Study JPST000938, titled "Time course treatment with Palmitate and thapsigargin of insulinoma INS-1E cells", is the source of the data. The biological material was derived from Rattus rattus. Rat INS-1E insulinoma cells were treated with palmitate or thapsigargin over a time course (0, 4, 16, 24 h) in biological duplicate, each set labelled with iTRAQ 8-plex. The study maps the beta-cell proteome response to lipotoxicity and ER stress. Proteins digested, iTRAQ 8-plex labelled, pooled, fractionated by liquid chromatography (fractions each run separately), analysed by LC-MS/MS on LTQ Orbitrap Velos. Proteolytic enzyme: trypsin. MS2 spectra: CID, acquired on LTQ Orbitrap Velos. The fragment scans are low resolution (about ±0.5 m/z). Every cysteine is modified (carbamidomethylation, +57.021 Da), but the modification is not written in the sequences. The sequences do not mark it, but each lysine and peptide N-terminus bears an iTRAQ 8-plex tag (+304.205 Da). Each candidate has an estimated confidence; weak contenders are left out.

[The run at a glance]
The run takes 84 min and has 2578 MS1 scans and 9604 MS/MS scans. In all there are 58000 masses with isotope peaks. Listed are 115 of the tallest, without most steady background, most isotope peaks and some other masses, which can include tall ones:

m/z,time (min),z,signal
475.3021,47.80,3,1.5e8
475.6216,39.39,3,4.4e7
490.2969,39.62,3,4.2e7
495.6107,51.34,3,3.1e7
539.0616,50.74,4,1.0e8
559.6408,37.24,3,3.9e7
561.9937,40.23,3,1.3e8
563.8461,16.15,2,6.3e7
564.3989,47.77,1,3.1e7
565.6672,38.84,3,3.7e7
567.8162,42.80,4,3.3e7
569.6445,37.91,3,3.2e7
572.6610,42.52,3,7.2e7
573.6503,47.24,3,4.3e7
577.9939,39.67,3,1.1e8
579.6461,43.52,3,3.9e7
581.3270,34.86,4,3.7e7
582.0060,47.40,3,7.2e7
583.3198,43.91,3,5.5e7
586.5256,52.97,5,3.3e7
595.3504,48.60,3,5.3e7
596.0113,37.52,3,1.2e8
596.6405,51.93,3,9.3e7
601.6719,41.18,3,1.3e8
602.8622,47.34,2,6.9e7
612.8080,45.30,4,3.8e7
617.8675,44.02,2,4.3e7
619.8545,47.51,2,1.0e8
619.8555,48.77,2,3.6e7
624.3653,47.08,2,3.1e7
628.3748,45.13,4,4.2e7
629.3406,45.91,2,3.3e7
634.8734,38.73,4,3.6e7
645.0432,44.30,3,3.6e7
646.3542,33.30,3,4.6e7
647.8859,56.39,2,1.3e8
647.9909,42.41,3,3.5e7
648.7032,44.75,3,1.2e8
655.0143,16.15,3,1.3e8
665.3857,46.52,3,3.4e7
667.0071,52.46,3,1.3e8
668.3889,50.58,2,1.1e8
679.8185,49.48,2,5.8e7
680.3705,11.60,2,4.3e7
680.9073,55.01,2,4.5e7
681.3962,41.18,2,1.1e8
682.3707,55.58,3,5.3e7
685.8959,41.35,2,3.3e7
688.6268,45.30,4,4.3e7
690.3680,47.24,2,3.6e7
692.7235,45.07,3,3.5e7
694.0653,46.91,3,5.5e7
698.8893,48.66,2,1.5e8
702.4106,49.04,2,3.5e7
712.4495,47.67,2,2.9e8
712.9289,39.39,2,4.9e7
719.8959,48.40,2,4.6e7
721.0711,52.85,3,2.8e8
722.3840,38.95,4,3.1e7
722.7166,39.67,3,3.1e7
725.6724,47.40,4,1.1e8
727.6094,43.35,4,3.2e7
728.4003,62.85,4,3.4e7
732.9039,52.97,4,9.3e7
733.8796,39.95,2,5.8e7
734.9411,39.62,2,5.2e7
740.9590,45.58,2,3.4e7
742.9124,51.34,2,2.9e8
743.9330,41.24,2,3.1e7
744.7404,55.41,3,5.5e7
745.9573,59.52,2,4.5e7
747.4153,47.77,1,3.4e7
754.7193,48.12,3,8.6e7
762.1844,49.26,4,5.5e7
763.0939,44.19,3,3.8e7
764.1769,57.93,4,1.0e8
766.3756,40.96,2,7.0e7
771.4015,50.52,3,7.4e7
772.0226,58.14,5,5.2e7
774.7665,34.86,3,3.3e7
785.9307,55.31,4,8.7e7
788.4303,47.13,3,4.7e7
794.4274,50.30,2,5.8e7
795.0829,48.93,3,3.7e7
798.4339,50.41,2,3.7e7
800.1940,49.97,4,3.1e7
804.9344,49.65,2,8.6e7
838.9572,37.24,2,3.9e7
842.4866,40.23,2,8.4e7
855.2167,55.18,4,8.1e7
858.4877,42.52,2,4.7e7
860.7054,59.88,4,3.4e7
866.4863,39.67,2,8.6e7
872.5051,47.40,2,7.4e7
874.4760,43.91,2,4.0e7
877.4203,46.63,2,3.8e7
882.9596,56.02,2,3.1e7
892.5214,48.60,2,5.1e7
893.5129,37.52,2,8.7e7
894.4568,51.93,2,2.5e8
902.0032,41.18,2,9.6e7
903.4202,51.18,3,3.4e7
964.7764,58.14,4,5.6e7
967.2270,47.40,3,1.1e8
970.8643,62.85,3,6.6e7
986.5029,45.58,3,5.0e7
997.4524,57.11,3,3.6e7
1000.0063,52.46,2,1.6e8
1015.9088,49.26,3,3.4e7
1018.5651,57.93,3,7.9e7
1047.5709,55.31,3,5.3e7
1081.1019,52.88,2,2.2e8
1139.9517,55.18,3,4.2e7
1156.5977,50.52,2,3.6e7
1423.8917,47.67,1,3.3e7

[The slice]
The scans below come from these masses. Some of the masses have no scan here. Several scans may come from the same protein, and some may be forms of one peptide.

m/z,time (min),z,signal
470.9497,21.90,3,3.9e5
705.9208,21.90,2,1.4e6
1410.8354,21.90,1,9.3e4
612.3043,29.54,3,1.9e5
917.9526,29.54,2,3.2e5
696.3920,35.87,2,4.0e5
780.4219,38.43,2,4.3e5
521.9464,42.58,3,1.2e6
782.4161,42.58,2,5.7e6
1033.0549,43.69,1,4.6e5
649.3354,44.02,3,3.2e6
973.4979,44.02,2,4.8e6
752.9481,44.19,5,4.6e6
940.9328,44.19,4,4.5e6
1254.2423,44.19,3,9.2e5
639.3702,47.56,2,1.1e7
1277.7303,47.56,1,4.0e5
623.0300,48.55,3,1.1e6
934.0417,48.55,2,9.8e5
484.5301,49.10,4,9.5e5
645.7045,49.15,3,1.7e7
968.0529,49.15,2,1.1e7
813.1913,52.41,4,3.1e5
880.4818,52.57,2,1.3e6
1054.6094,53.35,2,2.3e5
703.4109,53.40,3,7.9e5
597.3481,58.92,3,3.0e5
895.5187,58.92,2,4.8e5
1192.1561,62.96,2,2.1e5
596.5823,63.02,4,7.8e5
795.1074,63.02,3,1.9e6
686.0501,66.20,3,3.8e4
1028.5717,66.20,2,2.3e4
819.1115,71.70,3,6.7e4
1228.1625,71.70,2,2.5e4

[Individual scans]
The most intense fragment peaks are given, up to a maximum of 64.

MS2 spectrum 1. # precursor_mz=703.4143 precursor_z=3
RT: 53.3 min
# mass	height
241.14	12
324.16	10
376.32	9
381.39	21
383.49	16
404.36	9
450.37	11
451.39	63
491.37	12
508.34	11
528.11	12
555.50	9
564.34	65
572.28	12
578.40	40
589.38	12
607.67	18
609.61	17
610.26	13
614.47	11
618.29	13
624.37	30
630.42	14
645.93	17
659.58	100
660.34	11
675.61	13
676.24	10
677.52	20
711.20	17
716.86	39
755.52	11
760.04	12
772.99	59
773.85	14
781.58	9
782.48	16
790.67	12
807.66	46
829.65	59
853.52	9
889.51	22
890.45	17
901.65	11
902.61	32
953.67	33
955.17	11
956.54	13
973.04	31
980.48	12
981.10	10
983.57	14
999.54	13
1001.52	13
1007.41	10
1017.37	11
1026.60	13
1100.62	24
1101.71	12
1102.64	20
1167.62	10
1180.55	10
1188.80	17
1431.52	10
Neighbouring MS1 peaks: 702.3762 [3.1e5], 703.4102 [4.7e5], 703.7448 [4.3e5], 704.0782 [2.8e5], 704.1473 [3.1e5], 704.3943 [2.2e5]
What each peak is:
y1 451.39
y2 564.34
y3 677.52
y4 790.67
y5 953.67
y7++ 610.26
y10++ 760.04
b1 376.32
b2 491.37
b6 889.51
b7 1026.60
b8++ 578.40
b10++ 716.86
b11++ 772.99
b12++ 829.65
y3-H2O or b9++ 659.58
Putative peptide: ADVDAIHEYLLLK
Confidence: 99%
Source protein: Probable ATP-dependent RNA helicase DDX41 (Ddx41, A6KAR2, Rattus norvegicus)

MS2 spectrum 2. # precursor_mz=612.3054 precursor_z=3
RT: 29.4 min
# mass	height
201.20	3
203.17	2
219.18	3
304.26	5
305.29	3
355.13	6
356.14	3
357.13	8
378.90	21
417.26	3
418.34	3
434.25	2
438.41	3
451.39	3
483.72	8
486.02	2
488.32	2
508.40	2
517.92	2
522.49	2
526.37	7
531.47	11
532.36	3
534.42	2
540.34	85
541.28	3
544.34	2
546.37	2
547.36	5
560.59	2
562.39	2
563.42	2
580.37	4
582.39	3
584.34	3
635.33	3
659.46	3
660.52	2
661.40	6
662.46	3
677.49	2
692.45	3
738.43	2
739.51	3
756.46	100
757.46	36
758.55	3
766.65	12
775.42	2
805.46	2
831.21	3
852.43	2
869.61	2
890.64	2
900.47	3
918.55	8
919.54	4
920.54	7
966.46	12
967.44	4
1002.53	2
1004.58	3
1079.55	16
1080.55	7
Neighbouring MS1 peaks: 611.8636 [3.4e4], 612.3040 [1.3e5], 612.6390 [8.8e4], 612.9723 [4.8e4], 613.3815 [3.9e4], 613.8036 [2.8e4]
What each peak is:
y2 304.26
y3 417.26
y5 659.46
y6 756.46
y6++ 378.90
y7 869.61
b4 635.33
b5 692.45
b6 852.43
b7 966.46
b8 1079.55
b8++ 540.34
b12++ 766.65
y6-H2O 738.43
y4 or b8-H2O++ 531.47
y6 M+1 757.46
b7 M+1 967.44
b8 M+1 1080.55
Putative peptide: GGSEGCNIPQNIER
Confidence: 99%
Source protein: E3 ubiquitin-protein ligase HERC2 (Herc2, A0A0G2JUC9, Rattus norvegicus)

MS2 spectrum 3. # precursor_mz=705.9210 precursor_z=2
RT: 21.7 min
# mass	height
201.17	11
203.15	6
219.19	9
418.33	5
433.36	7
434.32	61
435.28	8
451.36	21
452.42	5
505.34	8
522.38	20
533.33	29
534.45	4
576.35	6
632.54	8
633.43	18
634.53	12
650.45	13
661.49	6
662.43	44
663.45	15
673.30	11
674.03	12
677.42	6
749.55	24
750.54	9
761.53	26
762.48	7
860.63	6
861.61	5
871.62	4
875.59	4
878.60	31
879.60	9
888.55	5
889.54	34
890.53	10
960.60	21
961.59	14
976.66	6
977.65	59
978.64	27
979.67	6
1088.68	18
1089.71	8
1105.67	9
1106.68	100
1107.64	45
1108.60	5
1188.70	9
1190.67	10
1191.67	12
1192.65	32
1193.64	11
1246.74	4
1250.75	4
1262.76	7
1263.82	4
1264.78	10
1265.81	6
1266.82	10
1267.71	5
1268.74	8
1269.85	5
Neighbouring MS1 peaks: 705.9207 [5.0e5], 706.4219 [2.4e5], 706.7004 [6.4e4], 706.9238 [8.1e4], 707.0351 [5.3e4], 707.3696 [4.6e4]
What each peak is:
y1 451.36
y2 522.38
y3 650.45
y4 749.55
y5 878.60
y6 977.65
b1 434.32
b2 533.33
b3 662.43
b4 761.53
b5 889.54
b6 960.60
y1-H2O 433.36
y3-H2O 632.54
y3-NH3 633.43
y5-H2O 860.63
b5-H2O 871.62
b1 M+1 435.28
y1 M+1 452.42
b2 M+1 534.45
b3 M+1 663.45
y4 M+1 750.54
b4 M+1 762.48
y5 M+1 879.60
b5 M+1 890.53
b6 M+1 961.59
y6 M+1 978.64
Putative peptide: EVEVQAK
Confidence: 99%
Source protein: pre-rRNA 2'-O-ribose RNA methyltransferase FTSJ3 (Ftsj3, Q5RJT2, Rattus norvegicus)

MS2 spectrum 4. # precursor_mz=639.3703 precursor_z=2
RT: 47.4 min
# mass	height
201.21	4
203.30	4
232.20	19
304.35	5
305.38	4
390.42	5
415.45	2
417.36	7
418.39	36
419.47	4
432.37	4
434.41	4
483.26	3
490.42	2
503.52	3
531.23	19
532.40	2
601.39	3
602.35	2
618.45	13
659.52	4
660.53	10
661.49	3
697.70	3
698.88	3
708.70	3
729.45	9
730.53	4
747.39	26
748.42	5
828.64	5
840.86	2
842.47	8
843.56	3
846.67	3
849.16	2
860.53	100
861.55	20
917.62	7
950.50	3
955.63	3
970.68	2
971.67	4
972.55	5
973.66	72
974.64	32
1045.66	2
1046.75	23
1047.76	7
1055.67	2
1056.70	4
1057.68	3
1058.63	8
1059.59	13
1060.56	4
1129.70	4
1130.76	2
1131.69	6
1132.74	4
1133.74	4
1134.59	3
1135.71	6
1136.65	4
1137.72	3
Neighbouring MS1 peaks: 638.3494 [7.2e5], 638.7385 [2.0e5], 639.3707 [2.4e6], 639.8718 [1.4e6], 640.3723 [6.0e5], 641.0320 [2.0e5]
What each peak is:
y2 232.20
y4 432.37
y5 531.23
y6 618.45
y7 747.39
y8 860.53
b1 418.39
b3 660.53
b5 846.67
b6 917.62
b7 1046.75
y6-NH3 601.39
y8-H2O 842.47
b5-H2O 828.64
a1 390.42
a2 503.52
y7-H2O or b4-H2O 729.45
b1 M+1 419.47
y5 M+1 532.40
b3 M+1 661.49
y7 M+1 748.42
y8 M+1 861.55
b7 M+1 1047.76
Putative peptide: ILESVAEGR
Confidence: 99%
Source protein: Probable ATP-dependent RNA helicase DDX41 (Ddx41, A6KAR2, Rattus norvegicus)

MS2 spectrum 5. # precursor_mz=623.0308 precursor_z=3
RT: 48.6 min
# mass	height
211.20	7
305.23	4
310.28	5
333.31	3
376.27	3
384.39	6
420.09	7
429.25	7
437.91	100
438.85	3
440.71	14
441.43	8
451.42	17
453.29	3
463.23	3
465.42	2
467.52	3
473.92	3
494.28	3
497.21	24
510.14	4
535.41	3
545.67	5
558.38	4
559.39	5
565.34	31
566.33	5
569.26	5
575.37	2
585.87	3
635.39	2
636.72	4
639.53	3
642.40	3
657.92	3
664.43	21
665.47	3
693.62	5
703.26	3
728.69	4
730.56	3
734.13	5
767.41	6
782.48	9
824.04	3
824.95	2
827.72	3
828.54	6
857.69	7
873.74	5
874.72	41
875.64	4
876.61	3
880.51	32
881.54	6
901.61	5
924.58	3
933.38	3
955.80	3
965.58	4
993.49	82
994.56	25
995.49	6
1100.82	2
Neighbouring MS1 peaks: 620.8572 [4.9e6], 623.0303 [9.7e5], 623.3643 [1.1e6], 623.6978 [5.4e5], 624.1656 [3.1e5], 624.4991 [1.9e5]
What each peak is:
y1 451.42
y2 565.34
y3 664.43
y5 874.72
y5++ 437.91
y7 1100.82
b4 767.41
b5 880.51
b5++ 440.71
b6 993.49
b6++ 497.21
y2 M+1 566.33
y3 M+1 665.47
y5 M+1 875.64
b5 M+1 881.54
b6 M+1 994.56
Putative peptide: GM[+15.9949]EELIPLVNK
Confidence: 99%
Source protein: Dynamin-2 (Dnm2, P39052, Rattus norvegicus)

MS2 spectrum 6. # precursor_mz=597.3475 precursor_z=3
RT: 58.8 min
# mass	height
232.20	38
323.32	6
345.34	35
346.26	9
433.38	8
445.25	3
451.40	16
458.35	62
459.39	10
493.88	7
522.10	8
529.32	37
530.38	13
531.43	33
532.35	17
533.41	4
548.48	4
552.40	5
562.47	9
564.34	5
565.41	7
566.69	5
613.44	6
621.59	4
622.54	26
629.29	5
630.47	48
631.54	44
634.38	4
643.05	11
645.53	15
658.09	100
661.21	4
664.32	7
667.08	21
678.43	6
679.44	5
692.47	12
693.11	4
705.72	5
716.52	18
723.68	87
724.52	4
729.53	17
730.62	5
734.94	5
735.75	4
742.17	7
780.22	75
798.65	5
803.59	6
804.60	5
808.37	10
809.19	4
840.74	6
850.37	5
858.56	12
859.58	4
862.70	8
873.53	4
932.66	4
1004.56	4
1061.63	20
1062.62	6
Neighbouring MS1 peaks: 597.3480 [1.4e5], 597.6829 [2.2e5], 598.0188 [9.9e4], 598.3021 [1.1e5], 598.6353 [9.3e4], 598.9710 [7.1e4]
What each peak is:
y2 232.20
y3 345.34
y4 458.35
y5 529.32
y6 630.47
y7 729.53
y8 858.56
b1 433.38
b3 645.53
b4 716.52
b5 803.59
b6 932.66
b7 1061.63
b7++ 531.43
b10++ 667.08
b11++ 723.68
b12++ 780.22
b13++ 808.37
y6-NH3 613.44
b9-H2O++ 622.54
b10-H2O++ 658.09
y4 M+1 459.39
y5 M+1 530.38
y7 M+1 730.62
y8 M+1 859.58
b7 M+1 1062.62
Putative peptide: QVLASEEVTALLGR
Confidence: 99%
Source protein: [histone H3]-trimethyl-L-lysine(4) demethylase (Kdm5c, A0ABK0LYB6, Rattus norvegicus)

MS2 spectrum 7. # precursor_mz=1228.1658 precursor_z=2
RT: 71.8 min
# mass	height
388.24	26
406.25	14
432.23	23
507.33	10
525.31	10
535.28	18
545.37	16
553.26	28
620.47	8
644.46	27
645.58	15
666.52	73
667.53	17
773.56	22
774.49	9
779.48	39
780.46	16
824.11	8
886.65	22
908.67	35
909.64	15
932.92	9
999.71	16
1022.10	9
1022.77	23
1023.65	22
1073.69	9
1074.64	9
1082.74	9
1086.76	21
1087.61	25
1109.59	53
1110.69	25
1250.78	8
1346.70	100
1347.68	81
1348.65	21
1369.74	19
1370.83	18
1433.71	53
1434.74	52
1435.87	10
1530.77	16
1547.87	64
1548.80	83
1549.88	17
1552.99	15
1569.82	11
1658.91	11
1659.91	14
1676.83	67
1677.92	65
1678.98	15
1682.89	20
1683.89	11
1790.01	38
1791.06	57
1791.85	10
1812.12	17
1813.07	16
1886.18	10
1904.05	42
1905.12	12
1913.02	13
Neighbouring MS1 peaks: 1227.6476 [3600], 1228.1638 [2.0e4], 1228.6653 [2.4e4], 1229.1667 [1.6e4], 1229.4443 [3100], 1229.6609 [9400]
What each peak is:
y3 432.23
y4 545.37
y5 644.46
y6 773.56
y7 886.65
y8 999.71
y9 1086.76
y11 1346.70
y12 1433.71
y13 1547.87
y14 1676.83
y15 1790.01
b1 406.25
b2 553.26
b3 666.52
b4 779.48
b5 908.67
b6 1022.77
b7 1109.59
b9 1369.74
b11 1569.82
b12 1682.89
b13 1812.12
y13-NH3 1530.77
y14-H2O 1658.91
y14-NH3 1659.91
b11-NH3 1552.99
a2 525.31
b3 M+1 667.53
y6 M+1 774.49
b4 M+1 780.46
b5 M+1 909.64
b7 M+1 1110.69
y11 M+1 1347.68
b9 M+1 1370.83
y12 M+1 1434.74
y14 M+1 1677.92
b12 M+1 1683.89
b13 M+1 1813.07
Putative peptide: TFLLENSPYSLLEVLCPR
Confidence: 99%
Source protein: a variant or close relative of [histone H3]-trimethyl-L-lysine(4) demethylase (Kdm5c, A0ABK0LYB6, Rattus norvegicus)

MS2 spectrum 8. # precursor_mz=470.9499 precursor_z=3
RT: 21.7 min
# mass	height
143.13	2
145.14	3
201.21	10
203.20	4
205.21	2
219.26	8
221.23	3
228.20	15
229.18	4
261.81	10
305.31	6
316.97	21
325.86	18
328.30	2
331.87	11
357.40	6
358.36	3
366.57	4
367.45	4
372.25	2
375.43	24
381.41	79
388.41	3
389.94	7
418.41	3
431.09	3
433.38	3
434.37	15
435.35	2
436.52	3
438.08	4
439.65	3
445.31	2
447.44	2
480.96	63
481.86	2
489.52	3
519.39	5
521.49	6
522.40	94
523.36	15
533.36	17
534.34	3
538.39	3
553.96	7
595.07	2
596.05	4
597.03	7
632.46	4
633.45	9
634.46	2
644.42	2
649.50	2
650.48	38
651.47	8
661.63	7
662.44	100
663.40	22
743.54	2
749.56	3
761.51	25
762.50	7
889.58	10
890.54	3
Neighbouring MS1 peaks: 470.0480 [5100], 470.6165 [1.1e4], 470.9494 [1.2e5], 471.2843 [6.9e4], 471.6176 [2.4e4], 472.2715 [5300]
Same neutral mass as scan 3, at another charge and at about the same time. Recurring here: that scan's b1, b2, b3, b4, b5, y2, y3 and y4.
What each peak is:
y2 522.40
y2++ 261.81
y3 650.48
y3++ 325.86
y4 749.56
y4++ 375.43
y6++ 489.52
b1 434.37
b2 533.36
b3 662.44
b3++ 331.87
b4 761.51
b4++ 381.41
b5 889.58
b5++ 445.31
b6++ 480.96
y1-H2O 433.38
y3-H2O 632.46
y3-NH3 633.45
b3-H2O 644.42
b4-H2O 743.54
b1 M+1 435.35
y2 M+1 523.36
b2 M+1 534.34
y3 M+1 651.47
b3 M+1 663.40
b4 M+1 762.50
b5 M+1 890.54
Putative peptide: EVEVQAK
Confidence: 99%
Source protein: pre-rRNA 2'-O-ribose RNA methyltransferase FTSJ3 (Ftsj3, Q5RJT2, Rattus norvegicus)

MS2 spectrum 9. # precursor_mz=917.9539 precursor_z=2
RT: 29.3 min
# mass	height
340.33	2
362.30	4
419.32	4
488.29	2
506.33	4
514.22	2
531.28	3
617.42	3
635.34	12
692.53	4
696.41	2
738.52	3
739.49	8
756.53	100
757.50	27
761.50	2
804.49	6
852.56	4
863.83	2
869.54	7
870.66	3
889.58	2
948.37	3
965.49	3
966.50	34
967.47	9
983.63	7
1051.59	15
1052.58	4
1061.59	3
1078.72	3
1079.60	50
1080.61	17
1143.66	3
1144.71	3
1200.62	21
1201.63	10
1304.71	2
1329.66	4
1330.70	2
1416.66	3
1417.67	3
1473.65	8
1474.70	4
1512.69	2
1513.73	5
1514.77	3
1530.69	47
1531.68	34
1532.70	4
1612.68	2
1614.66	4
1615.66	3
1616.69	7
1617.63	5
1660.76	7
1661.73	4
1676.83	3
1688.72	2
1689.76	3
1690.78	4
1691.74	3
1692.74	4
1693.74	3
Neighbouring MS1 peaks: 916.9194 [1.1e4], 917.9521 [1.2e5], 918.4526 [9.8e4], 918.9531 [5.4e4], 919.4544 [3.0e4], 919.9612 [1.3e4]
Same neutral mass as scan 2, at another charge and at about the same time. The peaks in common include scan 2's b4, b5, b7, b8, y6 and y7.
What each peak is:
y4 531.28
y6 756.53
y7 869.54
y8 983.63
y9 1143.66
y10 1200.62
y11 1329.66
y12 1416.66
y13 1473.65
b1 362.30
b2 419.32
b3 506.33
b4 635.34
b5 692.53
b7 966.50
b8 1079.60
b10 1304.71
b13 1660.76
y4-NH3 514.22
y6-H2O 738.52
y6-NH3 739.49
y8-H2O 965.49
b3-H2O 488.29
b4-H2O 617.42
b7-H2O 948.37
b8-H2O 1061.59
b12-H2O 1513.73
a8 1051.59
y6 M+1 757.50
y7 M+1 870.66
b7 M+1 967.47
b8 M+1 1080.61
y9 M+1 1144.71
y10 M+1 1201.63
y11 M+1 1330.70
y12 M+1 1417.67
y13 M+1 1474.70
b13 M+1 1661.73
Putative peptide: GGSEGCNIPQNIER
Confidence: 99%
Source protein: E3 ubiquitin-protein ligase HERC2 (Herc2, A0A0G2JUC9, Rattus norvegicus)

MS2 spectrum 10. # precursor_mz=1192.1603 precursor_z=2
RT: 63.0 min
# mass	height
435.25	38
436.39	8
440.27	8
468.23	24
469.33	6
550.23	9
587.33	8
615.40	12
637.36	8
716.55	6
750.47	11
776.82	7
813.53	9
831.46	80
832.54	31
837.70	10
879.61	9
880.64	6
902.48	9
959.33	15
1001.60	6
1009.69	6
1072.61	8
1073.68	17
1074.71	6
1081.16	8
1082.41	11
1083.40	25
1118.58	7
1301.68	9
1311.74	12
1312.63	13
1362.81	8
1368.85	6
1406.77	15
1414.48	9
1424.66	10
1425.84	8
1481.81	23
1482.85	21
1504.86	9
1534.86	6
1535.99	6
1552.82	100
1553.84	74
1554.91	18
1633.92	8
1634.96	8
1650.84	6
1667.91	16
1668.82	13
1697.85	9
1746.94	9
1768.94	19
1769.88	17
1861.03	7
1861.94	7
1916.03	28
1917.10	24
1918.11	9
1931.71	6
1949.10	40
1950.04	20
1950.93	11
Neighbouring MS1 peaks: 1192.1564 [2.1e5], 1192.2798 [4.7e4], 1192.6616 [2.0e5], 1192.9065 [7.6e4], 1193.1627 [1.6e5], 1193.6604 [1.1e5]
What each peak is:
y3 435.25
y4 550.23
y5 637.36
y6 750.47
y7 879.61
y8 1311.74
y10 1481.81
y11 1552.82
y11++ 776.82
y12 1667.91
y13 1768.94
y14 1916.03
b1 468.23
b2 615.40
b3 716.55
b4 831.46
b5 902.48
b6 959.33
b7 1072.61
b8 1504.86
b9 1633.92
b10 1746.94
b12 1949.10
y9-H2O 1406.77
y11-H2O 1534.86
y12-NH3 1650.84
b4-H2O 813.53
a1 440.27
a2 587.33
y3 M+1 436.39
b1 M+1 469.33
b4 M+1 832.54
y7 M+1 880.64
y10 M+1 1482.85
y11-H2O M+1 1535.99
y11 M+1 1553.84
b9 M+1 1634.96
y12 M+1 1668.82
y13 M+1 1769.88
y14 M+1 1917.10
b12 M+1 1950.04
Putative peptide: YFTDAGLKELSDFLR
Confidence: 99%
Source protein: eIF5-mimic protein 1 (Bzw2, Q9WTT7, Rattus norvegicus)

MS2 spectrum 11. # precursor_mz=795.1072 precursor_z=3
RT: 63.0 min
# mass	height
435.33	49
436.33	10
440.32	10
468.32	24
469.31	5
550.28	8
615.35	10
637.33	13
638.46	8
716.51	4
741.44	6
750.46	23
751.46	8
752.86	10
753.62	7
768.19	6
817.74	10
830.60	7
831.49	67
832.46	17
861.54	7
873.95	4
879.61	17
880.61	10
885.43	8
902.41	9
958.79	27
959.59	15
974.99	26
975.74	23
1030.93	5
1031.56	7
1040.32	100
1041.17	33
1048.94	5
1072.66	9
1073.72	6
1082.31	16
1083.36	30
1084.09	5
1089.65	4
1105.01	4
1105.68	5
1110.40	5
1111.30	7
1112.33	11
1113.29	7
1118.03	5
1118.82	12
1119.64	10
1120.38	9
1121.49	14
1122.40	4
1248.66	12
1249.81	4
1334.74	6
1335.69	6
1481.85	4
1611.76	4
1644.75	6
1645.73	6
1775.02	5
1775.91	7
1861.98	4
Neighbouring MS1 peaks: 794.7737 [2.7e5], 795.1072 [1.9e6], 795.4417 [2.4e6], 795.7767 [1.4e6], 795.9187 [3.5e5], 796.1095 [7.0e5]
Same neutral mass as scan 10, in a different charge state and at about the same time. Shared peaks include scan 10's b5, b7, y3, y4, y5, y6, y7 and y10.
What each peak is:
y3 435.33
y4 550.28
y5 637.33
y6 750.46
y7 879.61
y10 1481.85
y10++ 741.44
y14++ 958.79
b1 468.32
b2 615.35
b3 716.51
b4 831.49
b5 902.41
b7 1072.66
b8++ 752.86
b9++ 817.74
b10++ 873.95
b12++ 974.99
b14++ 1105.01
y7-H2O 861.54
y11-H2O++ 768.19
a1 or y7++ 440.32
y3 M+1 436.33
b1 M+1 469.31
y6 M+1 751.46
b4 M+1 832.46
y7 M+1 880.61
b7 M+1 1073.72
Putative peptide: YFTDAGLKELSDFLR
Confidence: 99%
Source protein: eIF5-mimic protein 1 (Bzw2, Q9WTT7, Rattus norvegicus)

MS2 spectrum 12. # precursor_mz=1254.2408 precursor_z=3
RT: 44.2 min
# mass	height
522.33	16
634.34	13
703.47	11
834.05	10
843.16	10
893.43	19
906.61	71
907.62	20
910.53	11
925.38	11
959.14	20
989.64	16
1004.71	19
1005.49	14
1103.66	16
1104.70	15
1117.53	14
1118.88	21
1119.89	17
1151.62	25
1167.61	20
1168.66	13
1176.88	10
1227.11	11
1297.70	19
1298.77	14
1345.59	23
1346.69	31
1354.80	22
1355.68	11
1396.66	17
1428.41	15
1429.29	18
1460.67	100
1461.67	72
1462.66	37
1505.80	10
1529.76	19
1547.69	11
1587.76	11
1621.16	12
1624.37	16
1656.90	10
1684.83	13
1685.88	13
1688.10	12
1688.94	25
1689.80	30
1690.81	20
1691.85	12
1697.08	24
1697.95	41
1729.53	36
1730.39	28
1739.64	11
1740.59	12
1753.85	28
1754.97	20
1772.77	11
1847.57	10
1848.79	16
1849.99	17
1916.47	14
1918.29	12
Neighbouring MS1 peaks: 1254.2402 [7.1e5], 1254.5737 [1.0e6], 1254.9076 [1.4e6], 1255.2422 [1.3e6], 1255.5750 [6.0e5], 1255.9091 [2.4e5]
What each peak is:
y2 522.33
y6 906.61
y8 1167.61
y12 1656.90
y13 1753.85
b3 634.34
b5 893.43
b7 1117.53
b10 1460.67
b11 1547.69
b12 1684.83
b12++ 843.16
b14++ 1004.71
b17++ 1176.88
b19++ 1297.70
b20++ 1354.80
b21++ 1428.41
b11-H2O 1529.76
b9 or b20-H2O++ 1345.59
y6 M+1 907.62
y8 M+1 1168.66
b10 M+1 1461.67
b12 M+1 1685.88
y13 M+1 1754.97
Putative peptide: SLECVSHEVDSHYCPSCLENM[+15.9949]PSAEAK
Confidence: 99%
Source protein: Dynactin subunit 4 (Dctn4, Q9QUR2, Rattus norvegicus)

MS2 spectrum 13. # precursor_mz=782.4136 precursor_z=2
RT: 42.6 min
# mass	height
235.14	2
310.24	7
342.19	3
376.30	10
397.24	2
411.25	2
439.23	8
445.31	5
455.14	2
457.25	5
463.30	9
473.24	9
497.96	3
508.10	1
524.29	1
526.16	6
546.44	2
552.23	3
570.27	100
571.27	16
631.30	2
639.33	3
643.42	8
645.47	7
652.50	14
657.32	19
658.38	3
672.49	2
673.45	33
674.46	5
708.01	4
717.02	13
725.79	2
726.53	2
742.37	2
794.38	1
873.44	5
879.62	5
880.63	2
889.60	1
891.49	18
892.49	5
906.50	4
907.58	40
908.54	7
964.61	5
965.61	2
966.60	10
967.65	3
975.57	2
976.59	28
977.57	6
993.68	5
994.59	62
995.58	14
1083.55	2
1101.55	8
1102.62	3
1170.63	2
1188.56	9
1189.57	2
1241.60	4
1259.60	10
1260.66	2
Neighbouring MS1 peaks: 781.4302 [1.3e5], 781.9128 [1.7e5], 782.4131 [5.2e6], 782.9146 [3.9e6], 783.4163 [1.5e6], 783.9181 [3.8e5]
What each peak is:
y4 473.24
y5 570.27
y6 657.32
y8 891.49
y10 1101.55
y11 1188.56
b1 376.30
b2 463.30
b4 673.45
b6 907.58
b7 994.59
b10++ 652.50
b11++ 717.02
y5-H2O 552.23
y6-H2O 639.33
y8-H2O 873.44
y10-H2O 1083.55
b2-H2O 445.31
b7-H2O 976.59
a4 645.47
a6 879.62
a7 966.60
y5 M+1 571.27
y6 M+1 658.38
b4 M+1 674.46
y8 M+1 892.49
b6 M+1 908.54
b7 M+1 995.58
y10 M+1 1102.62
y11 M+1 1189.57
Putative peptide: ASPLPHSPPDEL
Confidence: 99%
Source protein: Protein canopy homolog 3 (Cnpy3, G3V828, Rattus norvegicus)

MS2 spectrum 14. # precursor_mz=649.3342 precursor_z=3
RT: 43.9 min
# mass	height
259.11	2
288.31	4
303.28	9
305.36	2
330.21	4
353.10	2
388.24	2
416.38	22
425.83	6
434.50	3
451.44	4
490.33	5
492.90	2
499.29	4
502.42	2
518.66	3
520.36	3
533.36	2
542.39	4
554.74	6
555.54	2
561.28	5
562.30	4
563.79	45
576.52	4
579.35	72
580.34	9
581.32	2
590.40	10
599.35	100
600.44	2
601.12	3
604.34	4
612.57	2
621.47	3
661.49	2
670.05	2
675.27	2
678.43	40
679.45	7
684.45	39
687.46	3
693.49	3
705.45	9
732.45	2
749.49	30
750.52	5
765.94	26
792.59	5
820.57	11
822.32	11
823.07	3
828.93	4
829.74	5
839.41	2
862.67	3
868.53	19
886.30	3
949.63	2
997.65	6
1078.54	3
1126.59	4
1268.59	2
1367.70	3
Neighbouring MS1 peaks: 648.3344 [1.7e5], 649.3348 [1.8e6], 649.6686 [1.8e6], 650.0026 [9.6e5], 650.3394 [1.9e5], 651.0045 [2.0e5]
What each peak is:
y2 303.28
y3 416.38
y4 579.35
y5 678.43
y6 749.49
y7 820.57
y8 949.63
y9 1078.54
y10++ 621.47
b2 490.33
b3 604.34
b4 705.45
b5 868.53
b6 997.65
b7 1126.59
b7++ 563.79
b8++ 599.35
b9 1268.59
b10 1367.70
b10++ 684.45
b11++ 765.94
b12++ 822.32
y5-NH3 661.49
y6-NH3 732.45
b4-H2O 687.46
b8-H2O++ 590.40
y4 M+1 580.34
y5 M+1 679.45
y6 M+1 750.52
Putative peptide: GQNTYEEAAVYIQR
Confidence: 99%
Source protein: Guanine nucleotide-binding protein G(z) subunit alpha (Gnaz, P19627, Rattus norvegicus)

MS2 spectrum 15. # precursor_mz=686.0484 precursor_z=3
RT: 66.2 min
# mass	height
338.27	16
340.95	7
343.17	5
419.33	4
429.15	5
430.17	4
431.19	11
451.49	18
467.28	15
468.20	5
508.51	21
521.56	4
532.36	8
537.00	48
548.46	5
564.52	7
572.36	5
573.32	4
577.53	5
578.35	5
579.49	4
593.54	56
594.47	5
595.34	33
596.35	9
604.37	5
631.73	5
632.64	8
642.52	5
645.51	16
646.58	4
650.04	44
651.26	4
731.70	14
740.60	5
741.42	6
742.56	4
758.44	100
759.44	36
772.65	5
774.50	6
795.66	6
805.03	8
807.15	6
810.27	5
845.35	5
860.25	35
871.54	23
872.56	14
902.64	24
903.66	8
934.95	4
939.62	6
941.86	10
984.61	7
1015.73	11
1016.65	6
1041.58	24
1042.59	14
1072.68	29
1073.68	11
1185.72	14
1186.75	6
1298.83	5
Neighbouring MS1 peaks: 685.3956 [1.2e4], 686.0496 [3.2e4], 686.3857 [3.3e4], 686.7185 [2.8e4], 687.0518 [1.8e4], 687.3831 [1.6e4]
What each peak is:
y2 338.27
y3 467.28
y4 595.34
y5 758.44
y6 871.54
y7 984.61
y8 1041.58
y8++ 521.56
b1 419.33
b2 532.36
b3 645.51
b4 774.50
b5 902.64
b6 1015.73
b6++ 508.51
b7 1072.68
b7++ 537.00
b8 1185.72
b8++ 593.54
b9 1298.83
b9++ 650.04
b10++ 731.70
b11++ 795.66
b12++ 860.25
b13++ 941.86
y5-NH3 741.42
y3 M+1 468.20
y4 M+1 596.35
b3 M+1 646.58
y5 M+1 759.44
y6 M+1 872.56
b5 M+1 903.66
b6 M+1 1016.65
y8 M+1 1042.59
b7 M+1 1073.68
b8 M+1 1186.75
Putative peptide: NLIEQIGLLYQEYR
Confidence: 99%
Source protein: Ephexin-1 (Ngef, Q5BKC9, Rattus norvegicus)

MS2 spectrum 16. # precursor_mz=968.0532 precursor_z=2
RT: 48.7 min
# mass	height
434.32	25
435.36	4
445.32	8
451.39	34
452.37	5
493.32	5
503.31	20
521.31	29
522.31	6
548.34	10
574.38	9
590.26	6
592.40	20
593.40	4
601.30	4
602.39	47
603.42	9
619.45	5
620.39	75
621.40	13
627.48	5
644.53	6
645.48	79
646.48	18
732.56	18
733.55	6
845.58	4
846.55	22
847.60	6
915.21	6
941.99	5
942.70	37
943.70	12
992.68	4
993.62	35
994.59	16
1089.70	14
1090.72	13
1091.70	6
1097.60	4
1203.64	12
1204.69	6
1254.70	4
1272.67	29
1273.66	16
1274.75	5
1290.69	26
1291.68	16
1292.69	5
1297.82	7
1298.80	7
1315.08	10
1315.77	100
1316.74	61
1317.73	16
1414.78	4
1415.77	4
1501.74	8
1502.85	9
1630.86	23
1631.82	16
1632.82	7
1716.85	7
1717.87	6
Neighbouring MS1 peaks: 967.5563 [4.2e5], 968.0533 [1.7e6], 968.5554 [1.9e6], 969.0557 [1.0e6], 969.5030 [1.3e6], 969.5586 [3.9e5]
What each peak is:
y1 451.39
y2 548.34
y3 645.48
y4 732.56
y5 845.58
y6 942.70
y7 1089.70
y9 1315.77
y10 1414.78
b1 434.32
b2 521.31
b3 620.39
b5 846.55
b6 993.62
b8 1203.64
b9 1290.69
y3-H2O 627.48
y9-H2O 1297.82
y9-NH3 1298.80
b2-H2O 503.31
b3-H2O 602.39
b9-H2O 1272.67
a2 493.32
a3 592.40
b1 M+1 435.36
y1 M+1 452.37
b2 M+1 522.31
b3-H2O M+1 603.42
b3 M+1 621.40
y3 M+1 646.48
y4 M+1 733.55
b5 M+1 847.60
y6 M+1 943.70
b6 M+1 994.59
b8 M+1 1204.69
b9-H2O M+1 1273.66
b9 M+1 1291.68
y9 M+1 1316.74
y10 M+1 1415.77
Putative peptide: ESVPEFPLSPPK
Confidence: 99%
Source protein: Stathmin (Stmn1, P13668, Rattus norvegicus)

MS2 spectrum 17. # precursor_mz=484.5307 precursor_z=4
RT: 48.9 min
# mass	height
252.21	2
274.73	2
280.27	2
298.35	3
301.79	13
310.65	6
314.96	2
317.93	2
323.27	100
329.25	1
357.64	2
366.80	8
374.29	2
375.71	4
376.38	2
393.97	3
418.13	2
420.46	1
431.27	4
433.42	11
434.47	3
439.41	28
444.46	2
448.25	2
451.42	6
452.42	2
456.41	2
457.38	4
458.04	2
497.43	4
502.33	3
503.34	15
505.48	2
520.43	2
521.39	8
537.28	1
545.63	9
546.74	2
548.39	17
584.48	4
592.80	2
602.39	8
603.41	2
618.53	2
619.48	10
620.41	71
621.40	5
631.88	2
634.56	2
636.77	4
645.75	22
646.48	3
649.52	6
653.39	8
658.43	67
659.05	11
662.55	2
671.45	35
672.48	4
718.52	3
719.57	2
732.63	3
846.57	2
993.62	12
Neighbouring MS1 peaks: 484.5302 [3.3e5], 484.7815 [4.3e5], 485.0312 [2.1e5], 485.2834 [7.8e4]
The same neutral mass as scan 16, in a different charge state and at about the same time. The peaks in common include scan 16's b2, b3, b5, b6, y1, y2 and y4.
What each peak is:
y1 451.42
y2 548.39
y3++ 323.27
y4 732.63
y4++ 366.80
y7++ 545.63
y9++ 658.43
b2 521.39
b3 620.41
b5 846.57
b6 993.62
b6++ 497.43
y1-H2O 433.42
y9-H2O++ 649.52
b2-H2O 503.34
b3-H2O or b8++ 602.39
b9++ or y3 645.75
y1 M+1 452.42
b3 M+1 621.40
Putative peptide: ESVPEFPLSPPK
Confidence: 99%
Source protein: Stathmin (Stmn1, P13668, Rattus norvegicus)

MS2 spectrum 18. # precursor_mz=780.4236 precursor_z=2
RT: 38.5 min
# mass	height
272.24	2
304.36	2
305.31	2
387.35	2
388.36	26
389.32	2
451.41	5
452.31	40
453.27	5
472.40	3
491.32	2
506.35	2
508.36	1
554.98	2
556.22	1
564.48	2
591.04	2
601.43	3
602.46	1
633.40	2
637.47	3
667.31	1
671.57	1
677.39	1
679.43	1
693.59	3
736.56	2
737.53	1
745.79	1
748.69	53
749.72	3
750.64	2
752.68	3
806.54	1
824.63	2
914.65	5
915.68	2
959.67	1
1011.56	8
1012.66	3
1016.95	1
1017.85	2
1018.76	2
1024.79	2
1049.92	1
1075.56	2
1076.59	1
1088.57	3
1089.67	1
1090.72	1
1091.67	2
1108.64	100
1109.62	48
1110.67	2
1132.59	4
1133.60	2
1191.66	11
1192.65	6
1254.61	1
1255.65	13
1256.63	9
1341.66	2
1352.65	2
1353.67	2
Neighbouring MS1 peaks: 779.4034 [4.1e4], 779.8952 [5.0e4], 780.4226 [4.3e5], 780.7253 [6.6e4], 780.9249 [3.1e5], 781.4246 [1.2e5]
What each peak is:
y4 472.40
y5 601.43
y8 914.65
y9 1011.56
y10 1108.64
y10++ 554.98
b1 452.31
b7 1088.57
y10-NH3 1091.67
b1 M+1 453.27
y5 M+1 602.46
y8 M+1 915.68
y9 M+1 1012.66
b7 M+1 1089.67
y10 M+1 1109.62
Putative peptide: M[+15.9949]PPPSEELLAR
Confidence: 95%
Source protein: Peptide chain release factor 1-like, mitochondrial (Mtrf1l, Q4V7E5, Rattus norvegicus)

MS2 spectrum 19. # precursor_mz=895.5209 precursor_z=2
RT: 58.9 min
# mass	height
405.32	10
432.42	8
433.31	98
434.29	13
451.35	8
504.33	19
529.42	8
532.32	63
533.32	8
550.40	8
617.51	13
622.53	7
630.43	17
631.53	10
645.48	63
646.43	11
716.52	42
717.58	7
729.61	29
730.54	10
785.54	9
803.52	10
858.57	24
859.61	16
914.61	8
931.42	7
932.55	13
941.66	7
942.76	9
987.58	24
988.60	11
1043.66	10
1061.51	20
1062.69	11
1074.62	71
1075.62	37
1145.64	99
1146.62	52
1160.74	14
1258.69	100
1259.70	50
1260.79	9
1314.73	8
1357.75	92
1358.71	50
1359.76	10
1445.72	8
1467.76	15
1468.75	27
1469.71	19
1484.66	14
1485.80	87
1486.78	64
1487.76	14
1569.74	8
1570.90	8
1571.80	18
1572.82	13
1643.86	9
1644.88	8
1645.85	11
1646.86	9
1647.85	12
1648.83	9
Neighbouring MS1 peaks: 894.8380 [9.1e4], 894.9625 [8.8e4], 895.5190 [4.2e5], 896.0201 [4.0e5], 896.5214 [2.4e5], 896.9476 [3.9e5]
Same neutral mass as scan 6, in a different charge state and at about the same time. Recurring here: that scan's b4, b5, b6, b7, y5, y6, y7 and y8.
What each peak is:
y5 529.42
y6 630.43
y7 729.61
y8 858.57
y9 987.58
y10 1074.62
y11 1145.64
y12 1258.69
y13 1357.75
b1 433.31
b2 532.32
b3 645.48
b4 716.52
b5 803.52
b6 932.55
b7 1061.51
b8 1160.74
b11 1445.72
b5-H2O 785.54
b6-H2O 914.61
b7-H2O 1043.66
b10-H2O 1314.73
a1 405.32
a2 504.33
a3 617.51
b1 M+1 434.29
b2 M+1 533.32
b3 M+1 646.43
b4 M+1 717.58
y7 M+1 730.54
y8 M+1 859.61
y9 M+1 988.60
b7 M+1 1062.69
y10 M+1 1075.62
y11 M+1 1146.62
y12 M+1 1259.70
y13 M+1 1358.71
Putative peptide: QVLASEEVTALLGR
Confidence: 99%
Source protein: [histone H3]-trimethyl-L-lysine(4) demethylase (Kdm5c, A0ABK0LYB6, Rattus norvegicus)

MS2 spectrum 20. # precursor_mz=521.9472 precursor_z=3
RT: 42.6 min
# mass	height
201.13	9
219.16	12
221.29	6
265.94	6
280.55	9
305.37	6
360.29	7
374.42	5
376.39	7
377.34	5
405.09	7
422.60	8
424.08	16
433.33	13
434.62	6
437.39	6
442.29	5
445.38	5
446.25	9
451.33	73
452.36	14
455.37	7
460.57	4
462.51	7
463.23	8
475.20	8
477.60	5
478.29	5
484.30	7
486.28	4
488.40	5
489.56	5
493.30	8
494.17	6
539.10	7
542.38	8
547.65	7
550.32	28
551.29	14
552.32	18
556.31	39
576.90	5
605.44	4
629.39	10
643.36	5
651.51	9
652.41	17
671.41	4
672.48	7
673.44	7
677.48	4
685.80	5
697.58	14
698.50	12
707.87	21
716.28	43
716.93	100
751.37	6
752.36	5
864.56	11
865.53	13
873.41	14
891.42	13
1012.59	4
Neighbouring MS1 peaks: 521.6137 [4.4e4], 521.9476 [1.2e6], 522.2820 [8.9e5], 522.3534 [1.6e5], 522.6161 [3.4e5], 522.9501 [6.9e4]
The same neutral mass as scan 13, in a different charge state and at about the same time. Recurring here: that scan's b2, b10++, b11++ and y8.
What each peak is:
y8 891.42
y8++ 446.25
b2 463.23
b10++ 652.41
b11++ 716.93
y5-H2O 552.32
y8-H2O 873.41
b11-H2O++ 707.87
b3-H2O or y10-H2O++ 542.38
Putative peptide: ASPLPHSPPDEL
Confidence: 90%
Source protein: Protein canopy homolog 3 (Cnpy3, G3V828, Rattus norvegicus)

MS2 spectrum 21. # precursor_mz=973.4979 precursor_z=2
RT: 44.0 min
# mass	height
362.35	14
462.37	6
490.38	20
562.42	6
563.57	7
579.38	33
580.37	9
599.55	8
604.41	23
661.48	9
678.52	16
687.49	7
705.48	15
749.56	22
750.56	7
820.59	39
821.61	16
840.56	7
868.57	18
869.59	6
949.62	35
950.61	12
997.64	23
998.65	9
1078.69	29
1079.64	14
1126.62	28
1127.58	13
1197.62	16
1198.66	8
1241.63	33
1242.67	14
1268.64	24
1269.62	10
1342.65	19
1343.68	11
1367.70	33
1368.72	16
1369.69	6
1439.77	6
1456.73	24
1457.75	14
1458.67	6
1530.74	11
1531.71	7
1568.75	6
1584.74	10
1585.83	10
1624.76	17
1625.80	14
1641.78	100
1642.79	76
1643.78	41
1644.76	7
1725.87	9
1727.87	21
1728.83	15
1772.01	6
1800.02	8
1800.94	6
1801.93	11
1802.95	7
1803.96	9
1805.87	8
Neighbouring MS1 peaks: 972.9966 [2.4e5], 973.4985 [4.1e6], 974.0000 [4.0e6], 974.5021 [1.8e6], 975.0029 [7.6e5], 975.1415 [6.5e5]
The same neutral mass as scan 14, in a different charge state and at about the same time. Shared peaks include scan 14's b9, b10, y4, y5, y6, y7, y8 and y9.
What each peak is:
y4 579.38
y5 678.52
y6 749.56
y7 820.59
y8 949.62
y9 1078.69
y10 1241.63
y11 1342.65
y12 1456.73
y13 1584.74
b1 362.35
b2 490.38
b3 604.41
b4 705.48
b5 868.57
b6 997.64
b7 1126.62
b8 1197.62
b9 1268.64
b10 1367.70
b11 1530.74
b13 1772.01
y4-NH3 562.42
y5-NH3 661.48
y12-NH3 1439.77
b4-H2O 687.49
a2 462.37
a5 840.56
y4 M+1 580.37
y6 M+1 750.56
y7 M+1 821.61
b5 M+1 869.59
y8 M+1 950.61
b6 M+1 998.65
y9 M+1 1079.64
b7 M+1 1127.58
b8 M+1 1198.66
y10 M+1 1242.67
b9 M+1 1269.62
y11 M+1 1343.68
b10 M+1 1368.72
y12 M+1 1457.75
b11 M+1 1531.71
y13 M+1 1585.83
Putative peptide: GQNTYEEAAVYIQR
Confidence: 99%
Source protein: Guanine nucleotide-binding protein G(z) subunit alpha (Gnaz, P19627, Rattus norvegicus)

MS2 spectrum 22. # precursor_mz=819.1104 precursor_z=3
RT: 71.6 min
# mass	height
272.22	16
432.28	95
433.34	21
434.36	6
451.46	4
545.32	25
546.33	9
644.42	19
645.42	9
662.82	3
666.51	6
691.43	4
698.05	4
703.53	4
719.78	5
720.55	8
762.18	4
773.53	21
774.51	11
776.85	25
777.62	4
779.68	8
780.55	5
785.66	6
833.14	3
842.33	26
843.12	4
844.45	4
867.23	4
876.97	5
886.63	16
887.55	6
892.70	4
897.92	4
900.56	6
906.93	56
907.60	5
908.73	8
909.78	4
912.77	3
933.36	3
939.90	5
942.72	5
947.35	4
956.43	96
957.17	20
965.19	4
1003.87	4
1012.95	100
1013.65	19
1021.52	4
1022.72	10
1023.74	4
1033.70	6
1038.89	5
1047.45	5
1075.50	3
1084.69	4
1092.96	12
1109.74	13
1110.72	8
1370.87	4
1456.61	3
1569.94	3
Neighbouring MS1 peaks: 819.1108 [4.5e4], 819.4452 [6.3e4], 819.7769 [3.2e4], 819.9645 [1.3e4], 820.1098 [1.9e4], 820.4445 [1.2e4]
Same neutral mass as scan 7, in a different charge state and at about the same time. Shared peaks include scan 7's b6, b7, b11, y3, y4, y5, y6 and y7.
What each peak is:
y2 272.22
y3 432.28
y4 545.32
y5 644.42
y6 773.53
y7 886.63
b3 666.51
b4 779.68
b5 908.73
b6 1022.72
b7 1109.74
b11 1569.94
b11++ 785.66
b12++ 842.33
b13++ 906.93
b14++ 956.43
b15++ 1012.95
b16++ 1092.96
b12-H2O++ 833.14
b15-H2O++ 1003.87
y3 M+1 433.34
y4 M+1 546.33
y5 M+1 645.42
b4 M+1 780.55
y7 M+1 887.55
b5 M+1 909.78
b6 M+1 1023.74
b7 M+1 1110.72
Putative peptide: TFLLENSPYSLLEVLCPR
Confidence: 99%
Source protein: a variant or close relative of [histone H3]-trimethyl-L-lysine(4) demethylase (Kdm5c, A0ABK0LYB6, Rattus norvegicus)

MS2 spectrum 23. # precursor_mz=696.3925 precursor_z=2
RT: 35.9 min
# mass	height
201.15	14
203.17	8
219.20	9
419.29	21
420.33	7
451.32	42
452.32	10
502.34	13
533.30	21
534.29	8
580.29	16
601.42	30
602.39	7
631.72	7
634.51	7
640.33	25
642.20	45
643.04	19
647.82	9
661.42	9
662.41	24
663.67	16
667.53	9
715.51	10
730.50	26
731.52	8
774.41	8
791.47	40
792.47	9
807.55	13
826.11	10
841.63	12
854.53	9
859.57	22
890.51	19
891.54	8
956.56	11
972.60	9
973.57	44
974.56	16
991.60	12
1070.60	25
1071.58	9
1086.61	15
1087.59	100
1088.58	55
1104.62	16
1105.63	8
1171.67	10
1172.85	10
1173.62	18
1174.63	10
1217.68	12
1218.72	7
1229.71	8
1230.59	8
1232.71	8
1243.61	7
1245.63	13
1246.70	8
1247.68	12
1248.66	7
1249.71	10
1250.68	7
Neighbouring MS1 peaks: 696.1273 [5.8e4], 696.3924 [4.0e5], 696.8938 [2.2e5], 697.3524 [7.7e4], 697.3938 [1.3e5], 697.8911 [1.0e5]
What each peak is:
y4 502.34
y5 601.42
y6 730.50
y7 859.57
y8 973.57
b1 419.29
b2 533.30
b3 662.41
b4 791.47
b5 890.51
b6 991.60
b7 1104.62
b8 1217.68
y8-NH3 956.56
b4-NH3 774.41
b7-H2O 1086.61
b7-NH3 1087.59
a3 634.51
b1 M+1 420.33
b2 M+1 534.29
y5 M+1 602.39
y6 M+1 731.52
b4 M+1 792.47
b5 M+1 891.54
b7-NH3 M+1 1088.58
b7 M+1 1105.63
b8 M+1 1218.72
Putative peptide: NNEEVTLIR
Confidence: 99%
Source protein: E3 ubiquitin-protein ligase HERC2 (Herc2, A0A0G2JUC9, Rattus norvegicus)

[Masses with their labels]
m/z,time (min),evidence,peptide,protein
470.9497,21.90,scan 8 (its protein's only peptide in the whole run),EVEVQAK,Ftsj3 (rests on one peptide)
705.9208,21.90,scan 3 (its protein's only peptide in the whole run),EVEVQAK,Ftsj3 (rests on one peptide)
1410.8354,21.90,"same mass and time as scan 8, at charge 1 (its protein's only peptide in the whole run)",EVEVQAK,Ftsj3 (rests on one peptide)
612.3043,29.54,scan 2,GGSEGCNIPQNIER,Herc2
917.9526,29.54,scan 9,GGSEGCNIPQNIER,Herc2
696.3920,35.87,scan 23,NNEEVTLIR,Herc2
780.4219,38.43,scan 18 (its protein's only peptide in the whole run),M[+15.9949]PPPSEELLAR,Mtrf1l (rests on one peptide)
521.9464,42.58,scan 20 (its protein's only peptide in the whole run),ASPLPHSPPDEL,Cnpy3 (rests on one peptide)
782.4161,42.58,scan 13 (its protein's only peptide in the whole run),ASPLPHSPPDEL,Cnpy3 (rests on one peptide)
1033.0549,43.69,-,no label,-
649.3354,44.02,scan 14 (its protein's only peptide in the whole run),GQNTYEEAAVYIQR,Gnaz (rests on one peptide)
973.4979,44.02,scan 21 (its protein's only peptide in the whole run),GQNTYEEAAVYIQR,Gnaz (rests on one peptide)
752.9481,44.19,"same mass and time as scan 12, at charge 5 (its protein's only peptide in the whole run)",SLECVSHEVDSHYCPSCLENM[+15.9949]PSAEAK,Dctn4 (rests on one peptide)
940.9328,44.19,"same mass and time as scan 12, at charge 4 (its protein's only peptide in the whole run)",SLECVSHEVDSHYCPSCLENM[+15.9949]PSAEAK,Dctn4 (rests on one peptide)
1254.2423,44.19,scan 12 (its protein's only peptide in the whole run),SLECVSHEVDSHYCPSCLENM[+15.9949]PSAEAK,Dctn4 (rests on one peptide)
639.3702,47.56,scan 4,ILESVAEGR,Ddx41
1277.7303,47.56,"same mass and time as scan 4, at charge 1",ILESVAEGR,Ddx41
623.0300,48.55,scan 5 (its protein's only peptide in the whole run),GM[+15.9949]EELIPLVNK,Dnm2 (rests on one peptide)
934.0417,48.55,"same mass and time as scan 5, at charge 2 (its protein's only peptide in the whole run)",GM[+15.9949]EELIPLVNK,Dnm2 (rests on one peptide)
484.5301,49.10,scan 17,ESVPEFPLSPPK,Stmn1
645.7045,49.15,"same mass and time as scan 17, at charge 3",ESVPEFPLSPPK,Stmn1
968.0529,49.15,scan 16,ESVPEFPLSPPK,Stmn1
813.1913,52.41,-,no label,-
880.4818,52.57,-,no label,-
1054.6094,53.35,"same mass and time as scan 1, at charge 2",ADVDAIHEYLLLK,Ddx41
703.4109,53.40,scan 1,ADVDAIHEYLLLK,Ddx41
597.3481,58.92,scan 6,QVLASEEVTALLGR,Kdm5c
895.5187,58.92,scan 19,QVLASEEVTALLGR,Kdm5c
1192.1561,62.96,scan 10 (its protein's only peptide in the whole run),YFTDAGLKELSDFLR,Bzw2 (rests on one peptide)
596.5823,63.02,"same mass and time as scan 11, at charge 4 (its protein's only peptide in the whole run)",YFTDAGLKELSDFLR,Bzw2 (rests on one peptide)
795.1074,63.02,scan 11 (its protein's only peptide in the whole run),YFTDAGLKELSDFLR,Bzw2 (rests on one peptide)
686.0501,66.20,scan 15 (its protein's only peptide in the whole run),NLIEQIGLLYQEYR,Ngef (rests on one peptide)
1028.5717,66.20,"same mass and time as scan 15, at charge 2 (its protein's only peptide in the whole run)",NLIEQIGLLYQEYR,Ngef (rests on one peptide)
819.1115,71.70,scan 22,TFLLENSPYSLLEVLCPR,a variant or close relative of Kdm5c
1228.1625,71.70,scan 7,TFLLENSPYSLLEVLCPR,a variant or close relative of Kdm5c

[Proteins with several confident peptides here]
- Scans 1 and 4: 2 peptides of Probable ATP-dependent RNA helicase DDX41 (Ddx41, A6KAR2, Rattus norvegicus). These scans cover residues 116-124 and 443-455 of its 622 residues.
- Scans 2, 9 and 23: 2 peptides of E3 ubiquitin-protein ligase HERC2 (Herc2, A0A0G2JUC9, Rattus norvegicus). These scans cover residues 1204-1212 and 3189-3202 of its 4836 residues.
- Scans 6, 7, 19 and 22: 2 peptides of [histone H3]-trimethyl-L-lysine(4) demethylase (Kdm5c, A0ABK0LYB6, Rattus norvegicus) or of its close relatives.